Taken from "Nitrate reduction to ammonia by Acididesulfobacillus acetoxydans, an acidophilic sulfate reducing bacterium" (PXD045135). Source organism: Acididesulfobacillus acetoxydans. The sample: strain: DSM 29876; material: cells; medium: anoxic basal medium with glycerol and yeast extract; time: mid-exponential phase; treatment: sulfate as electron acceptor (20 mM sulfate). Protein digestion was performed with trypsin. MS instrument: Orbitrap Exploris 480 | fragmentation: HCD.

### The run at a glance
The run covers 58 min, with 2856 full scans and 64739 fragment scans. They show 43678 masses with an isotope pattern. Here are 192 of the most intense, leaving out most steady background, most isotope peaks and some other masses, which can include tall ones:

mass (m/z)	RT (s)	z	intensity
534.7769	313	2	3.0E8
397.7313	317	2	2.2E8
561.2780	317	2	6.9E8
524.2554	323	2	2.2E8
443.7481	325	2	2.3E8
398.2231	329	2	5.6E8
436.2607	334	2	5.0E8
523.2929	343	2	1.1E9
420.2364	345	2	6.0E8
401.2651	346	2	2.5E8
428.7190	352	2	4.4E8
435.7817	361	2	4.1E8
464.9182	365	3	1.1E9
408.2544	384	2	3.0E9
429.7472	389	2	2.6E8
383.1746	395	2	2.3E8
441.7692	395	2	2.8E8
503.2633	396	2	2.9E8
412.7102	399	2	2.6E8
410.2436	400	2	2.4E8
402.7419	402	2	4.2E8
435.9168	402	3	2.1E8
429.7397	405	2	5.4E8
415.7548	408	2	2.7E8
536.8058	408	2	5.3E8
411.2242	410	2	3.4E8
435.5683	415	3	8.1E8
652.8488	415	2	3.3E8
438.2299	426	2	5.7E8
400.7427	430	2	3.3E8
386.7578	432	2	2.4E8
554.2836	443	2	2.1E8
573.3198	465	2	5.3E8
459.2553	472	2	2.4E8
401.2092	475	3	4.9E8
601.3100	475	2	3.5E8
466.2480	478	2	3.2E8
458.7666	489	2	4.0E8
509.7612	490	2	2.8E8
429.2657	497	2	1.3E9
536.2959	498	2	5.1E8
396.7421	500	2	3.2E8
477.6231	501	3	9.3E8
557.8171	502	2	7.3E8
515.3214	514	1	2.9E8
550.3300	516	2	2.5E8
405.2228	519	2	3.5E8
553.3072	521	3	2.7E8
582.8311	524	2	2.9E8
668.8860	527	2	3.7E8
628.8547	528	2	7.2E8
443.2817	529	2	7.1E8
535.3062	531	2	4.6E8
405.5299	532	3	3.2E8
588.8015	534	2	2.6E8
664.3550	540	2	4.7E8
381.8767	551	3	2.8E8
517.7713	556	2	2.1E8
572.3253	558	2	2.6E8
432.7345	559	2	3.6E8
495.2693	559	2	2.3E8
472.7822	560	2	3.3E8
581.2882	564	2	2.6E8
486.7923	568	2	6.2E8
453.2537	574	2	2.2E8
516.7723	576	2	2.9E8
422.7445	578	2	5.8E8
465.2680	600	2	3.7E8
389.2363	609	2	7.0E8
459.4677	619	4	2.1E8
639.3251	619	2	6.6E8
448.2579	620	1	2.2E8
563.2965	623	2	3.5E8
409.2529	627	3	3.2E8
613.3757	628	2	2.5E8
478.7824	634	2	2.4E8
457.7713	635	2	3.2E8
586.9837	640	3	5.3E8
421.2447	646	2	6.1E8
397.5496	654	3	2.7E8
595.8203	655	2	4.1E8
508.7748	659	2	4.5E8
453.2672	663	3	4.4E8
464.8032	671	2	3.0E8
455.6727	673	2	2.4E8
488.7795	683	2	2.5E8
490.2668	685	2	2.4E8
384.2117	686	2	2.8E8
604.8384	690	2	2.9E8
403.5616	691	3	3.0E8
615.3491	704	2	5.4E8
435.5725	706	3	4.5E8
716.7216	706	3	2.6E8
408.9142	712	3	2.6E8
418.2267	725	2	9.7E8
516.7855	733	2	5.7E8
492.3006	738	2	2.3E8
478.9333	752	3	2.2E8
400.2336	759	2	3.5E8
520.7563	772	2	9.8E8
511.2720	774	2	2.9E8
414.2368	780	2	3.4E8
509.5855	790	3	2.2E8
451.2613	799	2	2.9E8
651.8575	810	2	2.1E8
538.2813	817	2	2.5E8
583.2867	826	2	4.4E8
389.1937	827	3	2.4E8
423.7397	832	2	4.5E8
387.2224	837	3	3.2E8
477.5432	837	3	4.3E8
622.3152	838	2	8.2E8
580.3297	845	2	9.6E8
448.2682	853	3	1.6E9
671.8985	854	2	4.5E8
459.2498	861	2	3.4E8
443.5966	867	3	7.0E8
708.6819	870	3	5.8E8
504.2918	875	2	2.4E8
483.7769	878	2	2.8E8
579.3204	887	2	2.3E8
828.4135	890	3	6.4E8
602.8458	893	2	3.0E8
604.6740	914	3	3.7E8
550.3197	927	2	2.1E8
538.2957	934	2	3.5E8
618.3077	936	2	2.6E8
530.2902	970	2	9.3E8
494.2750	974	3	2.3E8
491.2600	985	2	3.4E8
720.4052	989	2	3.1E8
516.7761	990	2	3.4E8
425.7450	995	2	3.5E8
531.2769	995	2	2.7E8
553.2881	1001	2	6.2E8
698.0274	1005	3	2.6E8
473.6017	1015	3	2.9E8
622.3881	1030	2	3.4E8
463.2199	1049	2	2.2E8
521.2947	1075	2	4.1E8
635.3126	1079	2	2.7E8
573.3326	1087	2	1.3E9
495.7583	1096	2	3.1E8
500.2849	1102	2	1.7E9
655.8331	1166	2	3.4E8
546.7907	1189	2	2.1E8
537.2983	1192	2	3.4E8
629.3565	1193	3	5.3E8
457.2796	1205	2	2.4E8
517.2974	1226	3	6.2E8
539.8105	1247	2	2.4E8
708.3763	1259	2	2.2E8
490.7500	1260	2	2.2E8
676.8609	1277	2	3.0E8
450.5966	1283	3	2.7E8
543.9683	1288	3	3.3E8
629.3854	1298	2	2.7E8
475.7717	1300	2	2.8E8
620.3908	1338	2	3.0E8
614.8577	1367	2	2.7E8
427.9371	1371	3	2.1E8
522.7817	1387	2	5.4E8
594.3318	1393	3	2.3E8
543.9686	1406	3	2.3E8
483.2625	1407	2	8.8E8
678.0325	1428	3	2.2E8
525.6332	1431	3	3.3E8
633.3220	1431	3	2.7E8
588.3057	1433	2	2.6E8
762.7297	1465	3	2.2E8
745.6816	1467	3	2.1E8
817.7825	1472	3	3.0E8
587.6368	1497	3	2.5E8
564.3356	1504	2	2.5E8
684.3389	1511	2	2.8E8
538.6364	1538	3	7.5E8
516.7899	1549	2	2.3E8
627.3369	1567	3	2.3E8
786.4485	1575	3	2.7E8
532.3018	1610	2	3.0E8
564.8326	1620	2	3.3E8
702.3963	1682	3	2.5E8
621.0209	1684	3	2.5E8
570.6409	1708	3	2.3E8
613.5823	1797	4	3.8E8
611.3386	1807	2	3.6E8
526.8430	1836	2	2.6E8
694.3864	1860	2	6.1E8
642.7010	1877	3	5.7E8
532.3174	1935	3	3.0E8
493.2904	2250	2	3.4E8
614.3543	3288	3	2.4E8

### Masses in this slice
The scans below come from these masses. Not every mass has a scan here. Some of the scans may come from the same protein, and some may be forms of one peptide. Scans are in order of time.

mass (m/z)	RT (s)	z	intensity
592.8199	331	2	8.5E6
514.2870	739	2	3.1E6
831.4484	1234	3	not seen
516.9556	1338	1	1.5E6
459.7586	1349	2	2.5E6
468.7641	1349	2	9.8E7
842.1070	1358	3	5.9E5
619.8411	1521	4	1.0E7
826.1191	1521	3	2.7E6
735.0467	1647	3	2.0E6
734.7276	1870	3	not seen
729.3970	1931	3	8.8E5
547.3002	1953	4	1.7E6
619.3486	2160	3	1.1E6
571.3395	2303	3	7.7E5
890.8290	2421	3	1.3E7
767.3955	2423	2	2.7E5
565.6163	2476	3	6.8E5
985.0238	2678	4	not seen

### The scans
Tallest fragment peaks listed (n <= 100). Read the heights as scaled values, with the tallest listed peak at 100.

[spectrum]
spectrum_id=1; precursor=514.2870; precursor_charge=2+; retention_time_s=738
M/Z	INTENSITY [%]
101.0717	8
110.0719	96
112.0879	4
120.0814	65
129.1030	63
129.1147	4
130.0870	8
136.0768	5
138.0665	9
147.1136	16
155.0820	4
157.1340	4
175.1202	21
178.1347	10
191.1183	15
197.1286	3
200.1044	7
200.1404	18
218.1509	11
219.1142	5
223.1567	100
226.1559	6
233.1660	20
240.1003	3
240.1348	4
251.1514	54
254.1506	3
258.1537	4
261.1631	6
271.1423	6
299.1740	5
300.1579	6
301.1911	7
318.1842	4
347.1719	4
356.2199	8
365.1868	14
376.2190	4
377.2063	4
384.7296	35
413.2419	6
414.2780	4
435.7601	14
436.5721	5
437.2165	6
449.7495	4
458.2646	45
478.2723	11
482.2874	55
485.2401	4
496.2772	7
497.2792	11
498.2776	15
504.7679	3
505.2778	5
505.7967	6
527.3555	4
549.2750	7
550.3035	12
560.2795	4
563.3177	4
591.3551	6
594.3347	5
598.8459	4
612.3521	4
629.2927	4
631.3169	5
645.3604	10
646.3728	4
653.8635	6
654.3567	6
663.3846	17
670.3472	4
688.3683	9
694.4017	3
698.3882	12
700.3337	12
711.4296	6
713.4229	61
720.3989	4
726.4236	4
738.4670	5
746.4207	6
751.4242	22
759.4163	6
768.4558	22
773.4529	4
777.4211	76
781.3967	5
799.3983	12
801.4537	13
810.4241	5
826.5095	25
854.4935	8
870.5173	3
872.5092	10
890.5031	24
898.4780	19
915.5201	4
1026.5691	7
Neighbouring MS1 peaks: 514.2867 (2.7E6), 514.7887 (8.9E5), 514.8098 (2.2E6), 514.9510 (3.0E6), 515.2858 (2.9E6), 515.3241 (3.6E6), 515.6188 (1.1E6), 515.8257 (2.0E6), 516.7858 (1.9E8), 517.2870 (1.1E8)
Peak labels: 223.1567 a2 | 110.0719 imm. H | 777.4211 y7 | 129.1030 y1-H2O | 713.4229 y7-CH4SO | 482.2874 precursor-CH4SO^2 | 251.1514 b2 | 826.5095 y8-CH4SO | 890.5031 y8 | 200.1404 y2-H2O | 663.3846 b6 | 147.1136 y1 | 365.1868 y3 | 550.3035 b5 | 218.1509 y2 | 478.2723 y4 | 130.0870 y1-NH3 | 356.2199 int EIL | 301.1911 y3-CH4SO | 437.2165 b4 | 746.4207 b7-CH4SO | 413.2419 int IGEI | 591.3551 y5 | 759.4163 y7-H2O | 300.1579 int IGE | 505.2778 precursor-H2O^2 | 219.1142 b4^2 | 810.4241 b7 | 720.3989 y6 | 527.3555 y5-CH4SO
Plausible peptides:
* HIGEILM[Oxidation]AK (confidence 99%)
From: CO-methylating acetyl-CoA synthase (DEACI_1304, A0A8S0WGF2)
Looks chimeric with: IFGPVPSRR/2 at m/z 514.81, with 175.1202 y1 | 261.1631 b2 | 318.1842 b3 | 698.3882 b7 | 711.4296 y6 | 768.4558 y7 | 854.4935 b8 | 915.5201 y8

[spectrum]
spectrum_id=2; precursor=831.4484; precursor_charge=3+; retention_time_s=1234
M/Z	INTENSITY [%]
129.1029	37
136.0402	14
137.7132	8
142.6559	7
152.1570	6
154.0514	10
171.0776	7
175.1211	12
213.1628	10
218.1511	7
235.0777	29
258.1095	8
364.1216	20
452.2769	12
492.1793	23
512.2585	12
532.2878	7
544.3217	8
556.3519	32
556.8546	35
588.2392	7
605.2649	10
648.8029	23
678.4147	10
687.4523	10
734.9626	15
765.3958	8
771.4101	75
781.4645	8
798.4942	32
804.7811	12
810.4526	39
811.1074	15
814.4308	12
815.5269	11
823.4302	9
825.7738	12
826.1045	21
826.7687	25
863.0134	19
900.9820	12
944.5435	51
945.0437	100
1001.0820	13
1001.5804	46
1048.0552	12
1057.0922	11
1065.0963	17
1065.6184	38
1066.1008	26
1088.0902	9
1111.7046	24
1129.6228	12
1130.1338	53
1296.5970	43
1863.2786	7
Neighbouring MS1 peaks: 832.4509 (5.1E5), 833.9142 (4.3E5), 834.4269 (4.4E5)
Peak labels: 945.0437 y17^2 isotope | 944.5435 y17^2 | 556.8546 y10^2 isotope | 798.4942 y15^2 | 556.3519 y10^2 | 235.0777 b2 | 1111.7046 y10 | 492.1793 b4 | 826.1045 precursor-NH3^3 isotope | 364.1216 b3 | 863.0134 y16^2 | 1065.0963 y19^2 | 1001.0820 y18^2 | 1129.6228 y20^2 | 825.7738 precursor-NH3^3 | 175.1211 y1 | 815.5269 y7 | 687.4523 y6 | 605.2649 b5 | 258.1095 int EGA | 171.0776 b2-CH4SO | 588.2392 b5-NH3
Plausible peptides:
* SM[Oxidation]EQIYEGAIKDPAKQGTKLLR (confidence 90%)
From: CO-methylating acetyl-CoA synthase (DEACI_1304, A0A8S0WGF2)

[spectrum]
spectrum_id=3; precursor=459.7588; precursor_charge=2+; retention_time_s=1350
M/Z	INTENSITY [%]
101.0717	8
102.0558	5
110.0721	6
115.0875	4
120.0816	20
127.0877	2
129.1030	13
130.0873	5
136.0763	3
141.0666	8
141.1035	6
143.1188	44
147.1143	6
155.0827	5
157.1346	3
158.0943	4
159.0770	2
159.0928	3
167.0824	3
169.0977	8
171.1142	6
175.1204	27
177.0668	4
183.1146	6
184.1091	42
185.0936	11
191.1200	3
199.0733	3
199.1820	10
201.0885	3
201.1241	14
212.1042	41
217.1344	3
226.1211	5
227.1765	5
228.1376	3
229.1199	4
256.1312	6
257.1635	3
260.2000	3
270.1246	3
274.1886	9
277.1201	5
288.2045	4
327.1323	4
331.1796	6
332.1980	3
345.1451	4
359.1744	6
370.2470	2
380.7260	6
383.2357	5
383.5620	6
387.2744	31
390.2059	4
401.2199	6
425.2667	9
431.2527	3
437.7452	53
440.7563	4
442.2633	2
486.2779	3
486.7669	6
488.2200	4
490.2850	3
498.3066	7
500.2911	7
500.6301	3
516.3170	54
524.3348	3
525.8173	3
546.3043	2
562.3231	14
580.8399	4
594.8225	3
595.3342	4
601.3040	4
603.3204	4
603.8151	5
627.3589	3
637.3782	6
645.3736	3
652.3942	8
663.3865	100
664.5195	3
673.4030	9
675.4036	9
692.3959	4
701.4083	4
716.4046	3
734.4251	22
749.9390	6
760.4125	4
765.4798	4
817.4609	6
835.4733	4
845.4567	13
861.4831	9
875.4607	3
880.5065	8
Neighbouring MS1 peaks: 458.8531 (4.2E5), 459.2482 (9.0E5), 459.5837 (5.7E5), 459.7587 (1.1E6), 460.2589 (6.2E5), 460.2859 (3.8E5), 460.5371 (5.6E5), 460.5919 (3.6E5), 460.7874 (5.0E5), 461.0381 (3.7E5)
Peak labels: 663.3865 y5 | 516.3170 y4 | 387.2744 y3 | 175.1204 y1 | 734.4251 y6 | 120.0816 imm. F | 185.0936 b2 | 274.1886 y2 | 498.3066 y4-H2O | 256.1312 b3 | 817.4609 y7-H2O | 102.0558 imm. E | 158.0943 y1-NH3 | 835.4733 y7 | 390.2059 int FEL | 257.1635 y2-NH3 | 332.1980 y5^2 | 167.0824 b2-H2O | 228.1376 a3 | 645.3736 y5-H2O | 370.2470 y3-NH3
Plausible peptides:
* T[Dehydrated]TAFELVR (confidence 50%)
* TT[Dehydrated]AFELVR (confidence 40%)
Too few site-determining ions to place the modification firmly.
From: CO-methylating acetyl-CoA synthase (DEACI_1304, A0A8S0WGF2)

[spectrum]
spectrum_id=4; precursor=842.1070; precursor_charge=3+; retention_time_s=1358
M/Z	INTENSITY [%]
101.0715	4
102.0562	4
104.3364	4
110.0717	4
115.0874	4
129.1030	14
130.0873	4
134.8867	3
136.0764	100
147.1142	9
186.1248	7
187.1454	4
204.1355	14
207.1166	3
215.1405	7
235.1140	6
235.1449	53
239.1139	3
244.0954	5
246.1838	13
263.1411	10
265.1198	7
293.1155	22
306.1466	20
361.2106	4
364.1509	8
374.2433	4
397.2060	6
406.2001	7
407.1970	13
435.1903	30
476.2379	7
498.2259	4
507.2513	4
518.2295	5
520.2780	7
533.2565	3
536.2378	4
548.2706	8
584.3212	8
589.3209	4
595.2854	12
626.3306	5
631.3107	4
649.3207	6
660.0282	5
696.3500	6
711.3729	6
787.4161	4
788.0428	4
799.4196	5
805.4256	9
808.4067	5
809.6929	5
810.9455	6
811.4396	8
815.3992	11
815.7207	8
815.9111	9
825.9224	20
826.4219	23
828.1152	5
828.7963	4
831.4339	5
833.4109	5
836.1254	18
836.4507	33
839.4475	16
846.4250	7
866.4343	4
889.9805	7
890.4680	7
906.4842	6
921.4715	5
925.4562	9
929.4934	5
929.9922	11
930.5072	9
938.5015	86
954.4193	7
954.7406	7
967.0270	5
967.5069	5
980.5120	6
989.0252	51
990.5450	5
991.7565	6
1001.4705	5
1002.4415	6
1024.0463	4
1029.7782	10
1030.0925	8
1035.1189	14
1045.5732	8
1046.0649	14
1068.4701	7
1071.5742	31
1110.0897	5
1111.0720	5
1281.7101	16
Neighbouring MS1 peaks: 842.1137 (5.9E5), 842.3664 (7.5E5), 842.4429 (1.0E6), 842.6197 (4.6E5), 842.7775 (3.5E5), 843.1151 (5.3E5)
Peak labels: 136.0764 imm. Y | 938.5015 y18^2 | 989.0252 y19^2 | 1071.5742 y10 | 435.1903 b4 | 293.1155 int YE | 306.1466 b3 | 1281.7101 y12 | 839.4475 y16^2 | 129.1030 y1-H2O | 407.1970 a4 | 246.1838 y2 | 595.2854 int PTGPNQ | 929.9922 y18-NH3^2 | 147.1142 y1 | 364.1509 int AYE | 1045.5732 y20^2 | 584.3212 y11-NH3^2 | 548.2706 b5 | 889.9805 y17^2 | 265.1198 int YE-CO | 215.1405 int IT | 476.2379 y4 | 520.2780 a5 | 406.2001 int YEI | 186.1248 int KG | 846.4250 y8 | 980.5120 y19-NH3^2 | 649.3207 b6 | 810.9455 y15^2 | 1110.0897 y21^2 | 929.4934 y18-H2O^2 | 831.4339 b16-NH3^2 | 115.0874 a2 | 631.3107 b6-H2O | 507.2513 int YEIT | 361.2106 y3 | 130.0873 y1-NH3 | 589.3209 y5 | 101.0715 imm. Q | 102.0562 imm. E | 187.1454 int IT-CO
Plausible peptides:
* AAYEITPTGPNQPIPKGEAIDDVK (confidence 99%)
From: CO-methylating acetyl-CoA synthase (DEACI_1304, A0A8S0WGF2)

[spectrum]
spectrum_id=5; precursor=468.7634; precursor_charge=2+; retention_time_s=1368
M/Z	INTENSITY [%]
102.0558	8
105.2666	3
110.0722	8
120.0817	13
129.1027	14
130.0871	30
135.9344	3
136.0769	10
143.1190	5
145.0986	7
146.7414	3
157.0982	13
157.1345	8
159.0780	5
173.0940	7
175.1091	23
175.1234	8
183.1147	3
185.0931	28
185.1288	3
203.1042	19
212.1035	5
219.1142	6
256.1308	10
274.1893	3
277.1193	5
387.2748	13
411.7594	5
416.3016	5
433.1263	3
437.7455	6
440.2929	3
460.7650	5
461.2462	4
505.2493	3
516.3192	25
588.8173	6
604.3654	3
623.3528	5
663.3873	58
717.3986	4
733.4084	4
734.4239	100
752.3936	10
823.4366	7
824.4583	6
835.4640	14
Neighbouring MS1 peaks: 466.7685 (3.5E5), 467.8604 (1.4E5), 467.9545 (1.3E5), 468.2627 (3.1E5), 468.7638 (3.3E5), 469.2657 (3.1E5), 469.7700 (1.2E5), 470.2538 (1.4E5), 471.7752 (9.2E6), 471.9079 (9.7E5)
Peak labels: 734.4239 y6 | 663.3873 y5 | 185.0931 b2-H2O | 516.3192 y4 | 175.1091 a2 | 203.1042 b2 | 387.2748 y3 | 120.0817 imm. F | 256.1308 b3-H2O | 102.0558 imm. E | 173.0940 int TA | 145.0986 int TA-CO | 219.1142 int AF | 277.1193 int FE | 461.2462 int AFEL | 717.3986 y6-NH3 | 274.1893 y2
Plausible peptides:
* TTAFELVR (confidence 99%)
From: CO-methylating acetyl-CoA synthase (DEACI_1304, A0A8S0WGF2)

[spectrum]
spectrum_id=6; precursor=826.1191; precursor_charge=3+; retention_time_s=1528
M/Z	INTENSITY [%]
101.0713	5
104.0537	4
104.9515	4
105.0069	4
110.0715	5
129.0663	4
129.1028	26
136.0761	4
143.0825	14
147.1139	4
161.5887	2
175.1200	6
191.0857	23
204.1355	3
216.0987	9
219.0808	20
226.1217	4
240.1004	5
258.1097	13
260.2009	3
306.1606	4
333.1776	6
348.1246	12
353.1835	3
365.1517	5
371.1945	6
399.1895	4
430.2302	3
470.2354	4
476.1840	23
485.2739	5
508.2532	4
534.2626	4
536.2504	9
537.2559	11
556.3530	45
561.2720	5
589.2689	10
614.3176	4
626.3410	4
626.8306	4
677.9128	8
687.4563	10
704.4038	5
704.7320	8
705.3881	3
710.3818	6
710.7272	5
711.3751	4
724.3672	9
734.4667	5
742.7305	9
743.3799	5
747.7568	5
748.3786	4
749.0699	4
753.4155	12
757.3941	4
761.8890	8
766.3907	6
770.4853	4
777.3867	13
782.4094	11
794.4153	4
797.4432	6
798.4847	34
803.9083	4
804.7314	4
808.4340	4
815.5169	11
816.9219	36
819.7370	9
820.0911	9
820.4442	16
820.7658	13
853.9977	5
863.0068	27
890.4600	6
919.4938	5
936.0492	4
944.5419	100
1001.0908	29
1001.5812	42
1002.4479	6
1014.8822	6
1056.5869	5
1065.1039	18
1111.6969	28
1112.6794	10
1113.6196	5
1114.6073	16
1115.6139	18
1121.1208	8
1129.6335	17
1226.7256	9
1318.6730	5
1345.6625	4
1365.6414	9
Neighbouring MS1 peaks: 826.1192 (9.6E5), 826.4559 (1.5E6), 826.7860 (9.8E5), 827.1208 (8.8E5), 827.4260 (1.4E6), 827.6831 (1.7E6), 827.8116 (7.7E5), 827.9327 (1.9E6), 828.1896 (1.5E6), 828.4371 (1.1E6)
Against scan 2, the neutral mass is about 15.99 Da lighter. The peaks in common include that scan's y10, y10^2, y15^2, y16^2, y17^2, y18^2, y19^2 and y20^2. Shifted by that mass: scan 2's b3 to 348.1246, b4 to 476.1840, b5 to 589.2689.
Peak labels: 944.5419 y17^2 | 556.3530 y10^2 | 798.4847 y15^2 | 1001.0908 y18^2 | 1111.6969 y10 | 863.0068 y16^2 | 476.1840 b4 | 191.0857 a2 | 219.0808 b2 | 1065.1039 y19^2 | 1129.6335 y20^2 | 820.4442 precursor-NH3^3 | 258.1097 int EQ | 348.1246 b3 | 815.5169 y7 | 589.2689 b5 | 687.4563 y6 | 1226.7256 y11 | 1365.6414 b12 | 1121.1208 y20-NH3^2 | 677.9128 y12^2 | 175.1200 y1 | 371.1945 int EQI | 734.4667 y13^2 | 853.9977 y16-H2O^2 | 101.0713 imm. Q | 1056.5869 y19-NH3^2 | 561.2720 a5 | 240.1004 int EQ-H2O | 129.0663 int GA | 136.0761 imm. Y | 104.0537 imm. M | 353.1835 int EQI-H2O
Plausible peptides:
* SMEQIYEGAIKDPAKQGTKLLR (confidence 99%)
From: CO-methylating acetyl-CoA synthase (DEACI_1304, A0A8S0WGF2)

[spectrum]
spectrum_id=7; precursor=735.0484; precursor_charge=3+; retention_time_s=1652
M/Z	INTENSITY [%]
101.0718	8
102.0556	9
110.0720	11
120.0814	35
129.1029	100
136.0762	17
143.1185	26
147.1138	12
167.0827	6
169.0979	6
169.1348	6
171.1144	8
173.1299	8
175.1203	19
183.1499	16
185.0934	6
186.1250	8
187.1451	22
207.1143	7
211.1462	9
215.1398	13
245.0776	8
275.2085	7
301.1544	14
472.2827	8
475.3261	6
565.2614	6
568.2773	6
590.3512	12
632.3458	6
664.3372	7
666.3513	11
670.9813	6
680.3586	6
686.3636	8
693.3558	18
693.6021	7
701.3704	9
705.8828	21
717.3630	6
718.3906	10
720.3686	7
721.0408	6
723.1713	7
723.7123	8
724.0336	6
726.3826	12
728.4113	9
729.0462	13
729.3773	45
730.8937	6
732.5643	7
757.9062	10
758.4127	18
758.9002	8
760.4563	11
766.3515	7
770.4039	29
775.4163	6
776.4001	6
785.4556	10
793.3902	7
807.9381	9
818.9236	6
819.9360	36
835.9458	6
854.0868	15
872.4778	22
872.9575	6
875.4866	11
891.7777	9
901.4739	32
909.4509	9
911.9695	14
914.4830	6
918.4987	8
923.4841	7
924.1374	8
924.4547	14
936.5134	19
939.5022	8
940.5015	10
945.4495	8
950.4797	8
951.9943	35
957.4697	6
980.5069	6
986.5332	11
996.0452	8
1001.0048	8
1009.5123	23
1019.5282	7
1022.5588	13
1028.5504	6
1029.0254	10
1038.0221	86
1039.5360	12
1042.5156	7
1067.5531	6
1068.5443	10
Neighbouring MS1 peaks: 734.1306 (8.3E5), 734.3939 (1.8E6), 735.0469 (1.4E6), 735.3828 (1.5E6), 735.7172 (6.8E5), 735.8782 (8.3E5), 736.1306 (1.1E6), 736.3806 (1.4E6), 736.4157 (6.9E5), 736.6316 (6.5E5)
Peak labels: 1038.0221 y19^2 | 729.3773 precursor-NH3^3 | 819.9360 y15^2 | 951.9943 y17^2 | 120.0814 imm. F | 901.4739 y16^2 | 770.4039 y14^2 | 1009.5123 y18^2 | 705.8828 y13^2 | 175.1203 y1 | 936.5134 y8 | 136.0762 imm. Y | 301.1544 b3 | 729.0462 precursor-H2O^3 | 1029.0254 y19-H2O^2 | 102.0556 imm. E | 918.4987 y8-H2O | 1001.0048 y18-NH3^2 | 186.1250 b2 | 664.3372 b6 | 793.3902 b7 | 632.3458 y12^2 | 169.0979 b2-NH3 | 565.2614 b5
Plausible peptides:
* KGDTYVEFGGGRTTAFELVR (confidence 99%)
From: CO-methylating acetyl-CoA synthase (DEACI_1304, A0A8S0WGF2)
Looks chimeric with: GLPLAYNKDMQEDKESVFDAVDTVKK/4 at m/z 735.88, with 147.1138 y1 | 171.1144 b2 | 275.2085 y2 | 475.3261 y4 | 590.3512 y5 | 760.4563 y7 | 875.4866 y8 | 1022.5588 y9

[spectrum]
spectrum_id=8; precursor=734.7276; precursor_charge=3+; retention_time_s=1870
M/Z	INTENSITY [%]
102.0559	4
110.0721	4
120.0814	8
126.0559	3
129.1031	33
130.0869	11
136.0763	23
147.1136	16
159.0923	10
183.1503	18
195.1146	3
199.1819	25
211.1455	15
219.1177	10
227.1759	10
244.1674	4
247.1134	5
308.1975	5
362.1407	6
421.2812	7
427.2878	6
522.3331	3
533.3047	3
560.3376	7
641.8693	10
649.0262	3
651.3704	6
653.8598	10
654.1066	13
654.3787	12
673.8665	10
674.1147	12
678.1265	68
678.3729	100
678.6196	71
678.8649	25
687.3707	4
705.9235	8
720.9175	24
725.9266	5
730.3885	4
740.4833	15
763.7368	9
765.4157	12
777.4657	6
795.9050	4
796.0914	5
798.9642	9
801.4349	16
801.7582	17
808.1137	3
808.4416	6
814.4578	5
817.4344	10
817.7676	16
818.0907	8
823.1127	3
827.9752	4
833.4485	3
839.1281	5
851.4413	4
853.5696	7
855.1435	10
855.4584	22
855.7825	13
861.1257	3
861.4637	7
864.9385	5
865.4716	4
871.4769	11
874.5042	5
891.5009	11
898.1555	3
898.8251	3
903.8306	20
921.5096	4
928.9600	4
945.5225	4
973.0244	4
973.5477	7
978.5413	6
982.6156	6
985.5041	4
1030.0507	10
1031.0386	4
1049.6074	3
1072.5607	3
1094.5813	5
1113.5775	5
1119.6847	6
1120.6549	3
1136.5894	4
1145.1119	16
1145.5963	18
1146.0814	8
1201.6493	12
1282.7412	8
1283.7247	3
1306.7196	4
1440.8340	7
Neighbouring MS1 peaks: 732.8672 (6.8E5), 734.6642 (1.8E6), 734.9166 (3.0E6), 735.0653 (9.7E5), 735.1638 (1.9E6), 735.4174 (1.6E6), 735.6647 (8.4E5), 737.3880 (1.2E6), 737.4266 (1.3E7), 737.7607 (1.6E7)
Peak labels: 129.1031 y1-H2O | 720.9175 y14^2 | 147.1136 y1 | 130.0869 y1-NH3 | 219.1177 a2 | 159.0923 imm. W | 1440.8340 y14 | 978.5413 y18^2 | 777.4657 y15^2 | 362.1407 b3 | 247.1134 b2 | 874.5042 y8 | 687.3707 y6-NH3 | 827.9752 y16^2 | 102.0559 imm. E
Plausible peptides:
* M[Oxidation]VDWTIPGEAVILGRAKDSK (confidence 90%)
From: CO-methylating acetyl-CoA synthase (DEACI_1304, A0A8S0WGF2)
Looks chimeric with: LLPPIITENYGQWKYHEIPRAGVLK/4 at m/z 734.66, with 227.1759 b2 | 421.2812 b4 | 740.4833 y7 | 853.5696 y8 | 982.6156 y9 | 1282.7412 y11

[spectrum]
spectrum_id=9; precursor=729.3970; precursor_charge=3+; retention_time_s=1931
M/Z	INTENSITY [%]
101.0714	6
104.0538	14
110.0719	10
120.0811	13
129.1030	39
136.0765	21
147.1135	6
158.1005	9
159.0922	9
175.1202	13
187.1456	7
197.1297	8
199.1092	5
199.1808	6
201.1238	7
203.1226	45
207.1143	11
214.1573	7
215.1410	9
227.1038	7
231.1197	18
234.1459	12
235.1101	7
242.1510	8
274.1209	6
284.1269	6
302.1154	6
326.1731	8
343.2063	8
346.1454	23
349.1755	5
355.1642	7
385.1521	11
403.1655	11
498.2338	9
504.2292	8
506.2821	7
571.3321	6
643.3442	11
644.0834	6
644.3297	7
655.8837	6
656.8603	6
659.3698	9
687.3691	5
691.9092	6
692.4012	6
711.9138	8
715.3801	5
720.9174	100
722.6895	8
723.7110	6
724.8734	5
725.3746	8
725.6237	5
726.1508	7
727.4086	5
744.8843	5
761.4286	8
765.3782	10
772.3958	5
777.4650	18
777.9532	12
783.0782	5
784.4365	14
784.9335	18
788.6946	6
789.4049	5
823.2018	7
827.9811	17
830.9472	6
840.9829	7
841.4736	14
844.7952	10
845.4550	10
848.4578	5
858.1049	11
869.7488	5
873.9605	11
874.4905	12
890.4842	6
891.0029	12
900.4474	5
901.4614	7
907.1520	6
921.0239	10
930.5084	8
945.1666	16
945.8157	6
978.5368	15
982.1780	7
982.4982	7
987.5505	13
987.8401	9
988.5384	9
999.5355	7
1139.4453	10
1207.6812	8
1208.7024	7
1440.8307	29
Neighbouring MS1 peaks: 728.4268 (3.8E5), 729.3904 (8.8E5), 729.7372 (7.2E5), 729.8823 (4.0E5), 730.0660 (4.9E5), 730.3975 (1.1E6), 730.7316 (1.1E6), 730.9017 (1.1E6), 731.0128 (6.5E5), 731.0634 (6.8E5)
Relative to scan 8, the neutral mass is about 15.99 Da lighter. The peaks in common include that scan's y1, y14, y14^2, y15^2, y16^2 and y18^2. Shifted by that mass: scan 8's b2 to 231.1197, b3 to 346.1454.
Peak labels: 720.9174 y14^2 | 203.1226 a2 | 129.1030 y1-H2O | 1440.8307 y14 | 346.1454 b3 | 777.4650 y15^2 | 231.1197 b2 | 827.9811 y16^2 | 978.5368 y18^2 | 104.0538 imm. M | 234.1459 y2 | 403.1655 int DWT | 385.1521 int DWT-H2O | 921.0239 y17^2 | 159.0922 imm. W | 711.9138 y14-H2O^2 | 761.4286 y7 | 355.1642 int PGEA | 284.1269 int PGE | 723.7110 precursor-NH3^3 | 147.1135 y1 | 349.1755 y3 | 900.4474 b8
Plausible peptides:
* MVDWTIPGEAVILGRAKDSK (confidence 90%)
From: CO-methylating acetyl-CoA synthase (DEACI_1304, A0A8S0WGF2)

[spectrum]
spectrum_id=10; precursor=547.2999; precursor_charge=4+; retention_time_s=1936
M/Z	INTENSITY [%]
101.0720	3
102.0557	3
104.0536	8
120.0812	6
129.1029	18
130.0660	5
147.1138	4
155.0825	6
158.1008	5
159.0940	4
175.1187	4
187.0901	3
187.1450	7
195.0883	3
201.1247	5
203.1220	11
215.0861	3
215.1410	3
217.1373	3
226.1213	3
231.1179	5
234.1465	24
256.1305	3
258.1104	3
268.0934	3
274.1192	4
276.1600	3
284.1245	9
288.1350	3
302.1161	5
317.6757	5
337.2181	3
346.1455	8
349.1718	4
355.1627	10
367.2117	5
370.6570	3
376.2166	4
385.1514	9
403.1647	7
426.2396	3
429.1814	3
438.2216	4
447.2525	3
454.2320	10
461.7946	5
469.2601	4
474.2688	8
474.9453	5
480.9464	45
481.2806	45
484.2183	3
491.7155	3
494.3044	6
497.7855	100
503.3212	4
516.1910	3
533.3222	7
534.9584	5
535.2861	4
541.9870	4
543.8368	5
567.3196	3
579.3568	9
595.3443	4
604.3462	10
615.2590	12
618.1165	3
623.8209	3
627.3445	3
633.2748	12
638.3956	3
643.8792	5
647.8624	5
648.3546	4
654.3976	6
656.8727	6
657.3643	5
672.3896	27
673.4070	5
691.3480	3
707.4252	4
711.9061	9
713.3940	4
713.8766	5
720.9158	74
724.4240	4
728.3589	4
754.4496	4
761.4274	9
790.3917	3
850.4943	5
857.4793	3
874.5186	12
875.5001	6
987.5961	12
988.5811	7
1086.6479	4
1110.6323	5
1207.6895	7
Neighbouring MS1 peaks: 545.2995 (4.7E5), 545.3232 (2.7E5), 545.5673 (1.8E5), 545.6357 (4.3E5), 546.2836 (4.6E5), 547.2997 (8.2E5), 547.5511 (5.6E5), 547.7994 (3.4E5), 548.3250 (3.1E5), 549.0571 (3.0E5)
The same neutral mass as scan 9, in a different charge state and at about the same time. Shared peaks include that scan's b2, b3, y1, y2, y3, y7 and y14^2.
Peak labels: 720.9158 y14^2 | 481.2806 y14^3 isotope | 480.9464 y14^3 | 672.3896 y13^2 | 234.1465 y2 | 129.1029 y1-H2O | 987.5961 y9 | 874.5186 y8 | 615.2590 b5-H2O | 633.2748 b5 | 203.1220 a2 | 355.1627 int PGEA | 454.2320 int PGEAV | 761.4274 y7 | 711.9061 y14-H2O^2 | 284.1245 int PGE | 579.3568 y11^2 | 385.1514 int DWT-H2O | 346.1455 b3 | 104.0536 imm. M | 403.1647 int DWT | 494.3044 y9^2 | 543.8368 y10^2 | 643.8792 y12^2 | 231.1179 b2 | 147.1138 y1 | 159.0940 imm. W | 349.1718 y3 | 102.0557 imm. E | 567.3196 int PGEAVI | 258.1104 int GEA
Plausible peptides:
* MVDWTIPGEAVILGRAKDSK (confidence 99%)
From: CO-methylating acetyl-CoA synthase (DEACI_1304, A0A8S0WGF2)

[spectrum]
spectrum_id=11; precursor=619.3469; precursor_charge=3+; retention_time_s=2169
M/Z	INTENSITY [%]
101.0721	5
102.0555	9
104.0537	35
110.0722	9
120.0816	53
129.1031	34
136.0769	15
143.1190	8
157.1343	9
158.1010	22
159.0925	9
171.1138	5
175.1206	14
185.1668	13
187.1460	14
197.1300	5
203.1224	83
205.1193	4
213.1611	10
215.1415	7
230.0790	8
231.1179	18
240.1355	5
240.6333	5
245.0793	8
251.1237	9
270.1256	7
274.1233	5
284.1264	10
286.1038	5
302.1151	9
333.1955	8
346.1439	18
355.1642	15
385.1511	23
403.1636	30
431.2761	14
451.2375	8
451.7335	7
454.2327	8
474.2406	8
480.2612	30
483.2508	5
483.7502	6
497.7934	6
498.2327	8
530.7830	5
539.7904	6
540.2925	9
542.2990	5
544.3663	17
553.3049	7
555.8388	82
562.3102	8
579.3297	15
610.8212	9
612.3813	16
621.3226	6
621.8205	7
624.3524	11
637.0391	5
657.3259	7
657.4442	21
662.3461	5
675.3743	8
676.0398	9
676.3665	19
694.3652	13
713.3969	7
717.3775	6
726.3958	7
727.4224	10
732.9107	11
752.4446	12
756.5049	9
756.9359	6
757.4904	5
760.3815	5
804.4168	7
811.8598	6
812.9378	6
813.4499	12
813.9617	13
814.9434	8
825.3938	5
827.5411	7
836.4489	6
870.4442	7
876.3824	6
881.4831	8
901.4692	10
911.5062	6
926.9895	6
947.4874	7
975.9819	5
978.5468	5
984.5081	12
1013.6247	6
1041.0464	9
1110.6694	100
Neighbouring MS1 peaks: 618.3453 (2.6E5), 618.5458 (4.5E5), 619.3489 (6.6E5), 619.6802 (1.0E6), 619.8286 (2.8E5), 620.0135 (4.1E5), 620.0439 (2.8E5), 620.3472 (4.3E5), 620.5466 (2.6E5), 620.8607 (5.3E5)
Relative to scan 9, the neutral mass is about 330.15 Da lighter. The peaks in common include that scan's b2 and b3. Moved by the same mass, divided by the ion's charge: that scan's y7 to 431.2761 (y4 here), y14 to 1110.6694 (y11 here), y14^2 to 555.8388 (y11^2 here), y15^2 to 612.3813 (y12^2 here), y18^2 to 813.4499 (y15^2 here).
Peak labels: 1110.6694 y11 | 203.1224 a2 | 555.8388 y11^2 | 104.0537 imm. M | 129.1031 y1-H2O | 403.1636 int DWT | 385.1511 int DWT-H2O | 657.4442 y6 | 231.1179 b2 | 346.1439 b3 | 544.3663 y5 | 612.3813 y12^2 | 355.1642 int PGEA | 431.2761 y4 | 813.4499 y15^2 | 284.1264 int PGE | 159.0925 imm. W | 756.5049 y7 | 102.0555 imm. E | 454.2327 int PGEAV | 827.5411 y8 | 1013.6247 y10 | 825.3938 b7-H2O
Plausible peptides:
* MVDWTIPGEAVILGRAK (confidence 99%)
From: CO-methylating acetyl-CoA synthase (DEACI_1304, A0A8S0WGF2)

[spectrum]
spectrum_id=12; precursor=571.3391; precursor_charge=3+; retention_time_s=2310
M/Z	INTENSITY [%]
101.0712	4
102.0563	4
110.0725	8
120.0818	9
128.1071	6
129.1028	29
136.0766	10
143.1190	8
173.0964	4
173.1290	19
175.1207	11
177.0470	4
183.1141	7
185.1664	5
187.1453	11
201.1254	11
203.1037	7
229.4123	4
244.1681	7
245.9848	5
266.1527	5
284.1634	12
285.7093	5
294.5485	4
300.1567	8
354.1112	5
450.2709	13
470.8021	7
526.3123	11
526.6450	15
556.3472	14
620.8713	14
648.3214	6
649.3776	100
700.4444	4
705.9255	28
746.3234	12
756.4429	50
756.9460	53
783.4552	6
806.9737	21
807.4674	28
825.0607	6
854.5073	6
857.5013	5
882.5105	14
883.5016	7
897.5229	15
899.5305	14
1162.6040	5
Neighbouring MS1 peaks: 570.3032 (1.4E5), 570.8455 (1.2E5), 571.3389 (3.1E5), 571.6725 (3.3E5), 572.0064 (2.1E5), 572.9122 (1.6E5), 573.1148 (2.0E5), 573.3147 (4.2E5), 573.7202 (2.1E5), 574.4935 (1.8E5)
Peak labels: 649.3776 y11^2 | 756.9460 y13^2 isotope | 756.4429 y13^2 | 705.9255 y12^2 | 806.9737 y14^2 | 173.1290 a2 | 556.3472 y9^2 | 620.8713 y10^2 | 899.5305 y7 | 882.5105 y7-NH3 | 450.2709 y7^2 | 284.1634 b3-H2O | 175.1207 y1 | 201.1254 b2 | 300.1567 int LGE | 183.1141 b2-H2O | 203.1037 int TT | 102.0563 imm. E
Plausible peptides:
* VTTLGELVPILNRMR (confidence 99%)
From: CO-methylating acetyl-CoA synthase (DEACI_1304, A0A8S0WGF2)

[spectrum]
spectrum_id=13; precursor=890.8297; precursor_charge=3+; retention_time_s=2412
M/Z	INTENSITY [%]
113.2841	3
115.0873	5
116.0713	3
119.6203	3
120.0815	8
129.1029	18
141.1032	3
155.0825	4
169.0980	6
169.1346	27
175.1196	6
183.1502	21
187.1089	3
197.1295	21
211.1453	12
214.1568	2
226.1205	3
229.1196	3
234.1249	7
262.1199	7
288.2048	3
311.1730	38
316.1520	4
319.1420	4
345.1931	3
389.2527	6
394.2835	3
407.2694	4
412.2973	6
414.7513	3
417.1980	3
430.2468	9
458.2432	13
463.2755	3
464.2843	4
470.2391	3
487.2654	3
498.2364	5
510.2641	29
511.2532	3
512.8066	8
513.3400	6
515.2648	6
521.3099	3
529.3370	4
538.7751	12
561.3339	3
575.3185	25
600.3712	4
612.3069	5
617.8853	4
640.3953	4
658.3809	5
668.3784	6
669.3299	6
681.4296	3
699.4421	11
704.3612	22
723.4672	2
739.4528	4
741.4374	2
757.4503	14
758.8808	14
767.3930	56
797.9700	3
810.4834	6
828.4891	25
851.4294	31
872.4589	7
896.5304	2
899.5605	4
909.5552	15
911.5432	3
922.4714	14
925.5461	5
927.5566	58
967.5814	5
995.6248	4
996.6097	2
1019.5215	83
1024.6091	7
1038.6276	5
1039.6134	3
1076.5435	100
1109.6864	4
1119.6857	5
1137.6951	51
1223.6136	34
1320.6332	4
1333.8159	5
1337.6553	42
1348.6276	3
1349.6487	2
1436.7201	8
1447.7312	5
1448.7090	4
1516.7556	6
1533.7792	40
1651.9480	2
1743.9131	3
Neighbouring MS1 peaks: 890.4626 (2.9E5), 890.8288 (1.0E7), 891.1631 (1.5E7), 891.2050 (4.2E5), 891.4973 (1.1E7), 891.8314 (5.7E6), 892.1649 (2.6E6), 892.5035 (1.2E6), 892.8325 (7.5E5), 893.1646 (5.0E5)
Peak labels: 1076.5435 y10 | 1019.5215 y9 | 927.5566 b9 | 767.3930 y14^2 | 1137.6951 b11 | 1337.6553 y12 | 1533.7792 y14 | 311.1730 int PVN | 1223.6136 y11 | 851.4294 y7 | 510.2641 y9^2 | 169.1346 int VP-CO | 828.4891 b8 | 575.3185 y5 | 704.3612 y6 | 183.1502 int PI-CO | 197.1295 int VP | 909.5552 b9-H2O | 922.4714 y8 | 758.8808 y14-NH3^2 | 458.2432 int PVNF | 538.7751 y10^2 | 211.1453 int PI | 699.4421 b7 | 1436.7201 y13 | 120.0815 imm. F | 512.8066 b10^2 | 234.1249 int NF-CO | 872.4589 y16^2 | 1024.6091 b10 | 262.1199 int NF | 175.1196 y1 | 513.3400 b5 | 668.3784 int PIPVNF | 412.2973 b4 | 169.0980 int PA | 515.2648 int PVNFG | 669.3299 y12^2 | 389.2527 y3 | 810.4834 b8-H2O | 1516.7556 y14-NH3 | 612.3069 y11^2 | 1333.8159 b13 | 1119.6857 b11-H2O | 407.2694 int VPIP | 464.2843 b9^2 | 899.5605 a9 | 600.3712 b6 | 316.1520 int SVE | 1320.6332 y12-NH3 | 319.1420 int NFG | 155.0825 int GP | 414.7513 b8^2 | 141.1032 b3-H2O^2 | 229.1196 int VE | 1743.9131 y16 | 521.3099 int PIPVN | 681.4296 b7-H2O | 394.2835 b4-H2O | 226.1205 int GPA | 797.9700 b15^2 | 187.1089 int SV | 288.2048 y2 | 417.1980 int TSVE | 996.6097 a10 | 1651.9480 b16
Plausible peptides:
* GIKLTSVEVPIPVNFGPAFEGETIR (confidence 99%)
From: CO-methylating acetyl-CoA synthase (DEACI_1304, A0A8S0WGF2)

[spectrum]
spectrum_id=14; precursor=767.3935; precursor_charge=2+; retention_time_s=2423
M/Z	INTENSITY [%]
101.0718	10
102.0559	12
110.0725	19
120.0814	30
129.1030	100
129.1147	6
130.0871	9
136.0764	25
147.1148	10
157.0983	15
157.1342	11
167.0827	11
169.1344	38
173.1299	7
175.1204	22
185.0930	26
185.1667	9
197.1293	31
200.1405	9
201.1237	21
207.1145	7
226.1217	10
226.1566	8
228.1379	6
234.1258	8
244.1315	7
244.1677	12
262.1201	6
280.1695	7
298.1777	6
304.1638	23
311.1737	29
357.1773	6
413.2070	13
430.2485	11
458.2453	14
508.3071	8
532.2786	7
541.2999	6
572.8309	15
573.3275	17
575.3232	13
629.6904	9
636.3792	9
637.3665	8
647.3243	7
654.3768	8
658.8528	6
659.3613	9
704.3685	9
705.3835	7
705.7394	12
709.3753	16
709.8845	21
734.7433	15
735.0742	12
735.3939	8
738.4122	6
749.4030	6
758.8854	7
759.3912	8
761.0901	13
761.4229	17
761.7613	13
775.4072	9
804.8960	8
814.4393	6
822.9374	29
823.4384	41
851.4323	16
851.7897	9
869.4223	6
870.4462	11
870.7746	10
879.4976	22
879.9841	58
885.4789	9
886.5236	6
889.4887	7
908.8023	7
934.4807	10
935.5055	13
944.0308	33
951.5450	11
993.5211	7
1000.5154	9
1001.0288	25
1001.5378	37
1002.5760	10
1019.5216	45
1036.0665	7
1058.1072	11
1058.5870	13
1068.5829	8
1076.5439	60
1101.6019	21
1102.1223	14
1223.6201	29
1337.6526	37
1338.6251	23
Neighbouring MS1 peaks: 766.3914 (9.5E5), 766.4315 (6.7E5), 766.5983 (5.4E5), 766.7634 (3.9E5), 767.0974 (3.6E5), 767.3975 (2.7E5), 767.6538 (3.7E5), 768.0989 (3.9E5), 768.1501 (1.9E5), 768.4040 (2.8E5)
Relative to scan 13, the neutral mass is about 1136.69 Da lighter. Shared peaks include that scan's y1, y5, y6, y7, y9, y10, y11 and y12.
Peak labels: 1076.5439 y10 | 1019.5216 y9 | 169.1344 a2 | 1337.6526 y12 | 197.1293 b2 | 120.0814 imm. F | 1223.6201 y11 | 311.1737 b3 | 175.1204 y1 | 851.4323 y7 | 458.2453 b4 | 575.3232 y5 | 102.0559 imm. E | 430.2485 a4 | 226.1217 int GPA | 704.3685 y6 | 759.3912 precursor-NH3^2 isotope | 758.8854 precursor-NH3^2 | 129.1147 imm. R
Plausible peptides:
* PVNFGPAFEGETIR (confidence 99%)
From: CO-methylating acetyl-CoA synthase (DEACI_1304, A0A8S0WGF2)

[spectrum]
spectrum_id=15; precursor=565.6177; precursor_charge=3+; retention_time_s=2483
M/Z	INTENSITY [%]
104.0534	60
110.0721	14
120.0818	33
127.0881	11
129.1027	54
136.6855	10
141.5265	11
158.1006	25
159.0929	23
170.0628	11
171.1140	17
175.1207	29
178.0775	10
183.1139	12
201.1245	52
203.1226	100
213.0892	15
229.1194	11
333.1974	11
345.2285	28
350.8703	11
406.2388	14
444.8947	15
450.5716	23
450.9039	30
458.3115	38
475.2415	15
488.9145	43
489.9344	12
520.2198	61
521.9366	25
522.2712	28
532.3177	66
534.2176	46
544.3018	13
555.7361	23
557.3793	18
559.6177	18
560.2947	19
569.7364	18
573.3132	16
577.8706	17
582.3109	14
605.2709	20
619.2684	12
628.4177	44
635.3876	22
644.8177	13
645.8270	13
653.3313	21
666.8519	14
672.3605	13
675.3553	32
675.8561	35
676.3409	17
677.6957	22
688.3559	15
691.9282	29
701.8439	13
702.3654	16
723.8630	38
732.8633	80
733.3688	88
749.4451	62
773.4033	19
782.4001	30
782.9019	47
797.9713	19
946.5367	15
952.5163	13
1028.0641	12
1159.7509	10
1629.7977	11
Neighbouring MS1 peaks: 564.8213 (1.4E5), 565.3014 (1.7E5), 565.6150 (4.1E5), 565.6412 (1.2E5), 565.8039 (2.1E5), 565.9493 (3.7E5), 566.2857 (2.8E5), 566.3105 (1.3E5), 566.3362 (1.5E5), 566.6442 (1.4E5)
Compared with scan 9, this peptide measures about 491.34 Da lighter. Shifted by that mass, divided by the ion's charge: that scan's y14^2 to 475.2415 (y9^2 here), y16^2 to 582.3109 (y11^2 here), y17^2 to 675.3553 (y12^2 here), y18^2 to 732.8633 (y13^2 here).
Peak labels: 203.1226 a2 | 733.3688 y13^2 isotope | 732.8633 y13^2 | 104.0534 imm. M | 782.9019 y14^2 isotope | 628.4177 y6 | 488.9145 y13^3 | 458.3115 y4 | 723.8630 y13-H2O^2 | 675.8561 y12^2 isotope | 675.3553 y12^2 | 450.9039 y12^3 isotope | 782.4001 y14^2 | 175.1207 y1 | 522.2712 y14^3 isotope | 345.2285 y3 | 521.9366 y14^3 | 159.0929 imm. W | 450.5716 y12^3 | 773.4033 y14-H2O^2 | 557.3793 y5 | 559.6177 precursor-H2O^3 | 573.3132 y11-H2O^2 | 475.2415 y9^2 | 582.3109 y11^2
Plausible peptides:
* MVDWTIPGEAVILGR with a calcium ion in place of two protons (+37.947 Da); the site is not settled (confidence 90%)
From: CO-methylating acetyl-CoA synthase (DEACI_1304, A0A8S0WGF2)

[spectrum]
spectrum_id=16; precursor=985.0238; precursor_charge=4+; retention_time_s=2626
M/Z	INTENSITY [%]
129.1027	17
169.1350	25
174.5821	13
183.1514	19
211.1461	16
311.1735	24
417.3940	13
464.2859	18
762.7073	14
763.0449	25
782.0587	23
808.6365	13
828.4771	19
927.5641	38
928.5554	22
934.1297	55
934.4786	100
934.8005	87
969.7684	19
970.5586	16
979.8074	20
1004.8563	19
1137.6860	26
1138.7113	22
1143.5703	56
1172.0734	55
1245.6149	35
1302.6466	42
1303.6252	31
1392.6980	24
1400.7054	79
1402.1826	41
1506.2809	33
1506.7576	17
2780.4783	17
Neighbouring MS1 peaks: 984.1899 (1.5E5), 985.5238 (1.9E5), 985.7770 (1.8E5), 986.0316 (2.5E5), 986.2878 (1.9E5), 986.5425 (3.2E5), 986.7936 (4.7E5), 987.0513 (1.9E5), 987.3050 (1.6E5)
Relative to scan 13, this peptide measures about 1266.60 Da heavier. The peaks in common include that scan's b8, b9, b9^2 and b11. Moved by the same mass, divided by the ion's charge: scan 13's y9^2 to 1143.5703 (y21^2 here), y10^2 to 1172.0734 (y22^2 here), y11^2 to 1245.6149 (y23^2 here), y12^2 to 1302.6466 (y24^2 here), y14^2 to 1400.7054 (y26^2 here).
Peak labels: 1400.7054 y26^2 | 1143.5703 y21^2 | 934.1297 y26^3 | 1172.0734 y22^2 | 1302.6466 y24^2 | 927.5641 b9 | 1245.6149 y23^2 | 1137.6860 b11 | 763.0449 y21^3 isotope | 311.1735 int PVN | 828.4771 b8 | 464.2859 b9^2 | 762.7073 y21^3
Plausible peptides:
* GIKLTSVEVPIPVNFGPAFEGETIRKGDTYVEFGGGR (confidence 60%)
From: CO-methylating acetyl-CoA synthase (DEACI_1304, A0A8S0WGF2), if the peptide is right

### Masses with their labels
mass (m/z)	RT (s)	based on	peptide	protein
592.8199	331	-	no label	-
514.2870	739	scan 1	HIGEILM[Oxidation]AK	CO-methylating acetyl-CoA synthase (A0A8S0WGF2)
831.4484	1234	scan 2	SM[Oxidation]EQIYEGAIKDPAKQGTKLLR	CO-methylating acetyl-CoA synthase (A0A8S0WGF2)
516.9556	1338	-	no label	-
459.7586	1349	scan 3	T[Dehydrated]TAFELVR (site uncertain)	CO-methylating acetyl-CoA synthase (A0A8S0WGF2)
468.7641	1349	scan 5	TTAFELVR	CO-methylating acetyl-CoA synthase (A0A8S0WGF2)
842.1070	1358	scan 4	AAYEITPTGPNQPIPKGEAIDDVK	CO-methylating acetyl-CoA synthase (A0A8S0WGF2)
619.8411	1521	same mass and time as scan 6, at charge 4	SMEQIYEGAIKDPAKQGTKLLR	CO-methylating acetyl-CoA synthase (A0A8S0WGF2)
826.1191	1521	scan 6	SMEQIYEGAIKDPAKQGTKLLR	CO-methylating acetyl-CoA synthase (A0A8S0WGF2)
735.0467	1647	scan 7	KGDTYVEFGGGRTTAFELVR	CO-methylating acetyl-CoA synthase (A0A8S0WGF2)
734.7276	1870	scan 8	M[Oxidation]VDWTIPGEAVILGRAKDSK	CO-methylating acetyl-CoA synthase (A0A8S0WGF2)
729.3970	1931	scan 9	MVDWTIPGEAVILGRAKDSK	CO-methylating acetyl-CoA synthase (A0A8S0WGF2)
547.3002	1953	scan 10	MVDWTIPGEAVILGRAKDSK	CO-methylating acetyl-CoA synthase (A0A8S0WGF2)
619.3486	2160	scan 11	MVDWTIPGEAVILGRAK	CO-methylating acetyl-CoA synthase (A0A8S0WGF2)
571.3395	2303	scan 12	VTTLGELVPILNRMR	CO-methylating acetyl-CoA synthase (A0A8S0WGF2)
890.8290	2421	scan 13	GIKLTSVEVPIPVNFGPAFEGETIR	CO-methylating acetyl-CoA synthase (A0A8S0WGF2)
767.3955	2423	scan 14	PVNFGPAFEGETIR	CO-methylating acetyl-CoA synthase (A0A8S0WGF2)
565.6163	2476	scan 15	MVDWTIPGEAVILGR and a calcium ion in place of two protons (+37.947 Da), position not fixed by the fragments	CO-methylating acetyl-CoA synthase (A0A8S0WGF2)
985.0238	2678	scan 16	GIKLTSVEVPIPVNFGPAFEGETIRKGDTYVEFGGGR (uncertain)	CO-methylating acetyl-CoA synthase (A0A8S0WGF2), if the peptide is right

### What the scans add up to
- Scans 1, 2, 3, 4, 5, 6, 7, 8, 9, 10, 11, 12, 13, 14 and 15: 11 peptides of CO-methylating acetyl-CoA synthase (DEACI_1304, A0A8S0WGF2). These scans cover residues 2-23, 73-87, 145-164, 307-351, 440-448 and 535-558 of its 726 residues. Scan 16 may belong here too.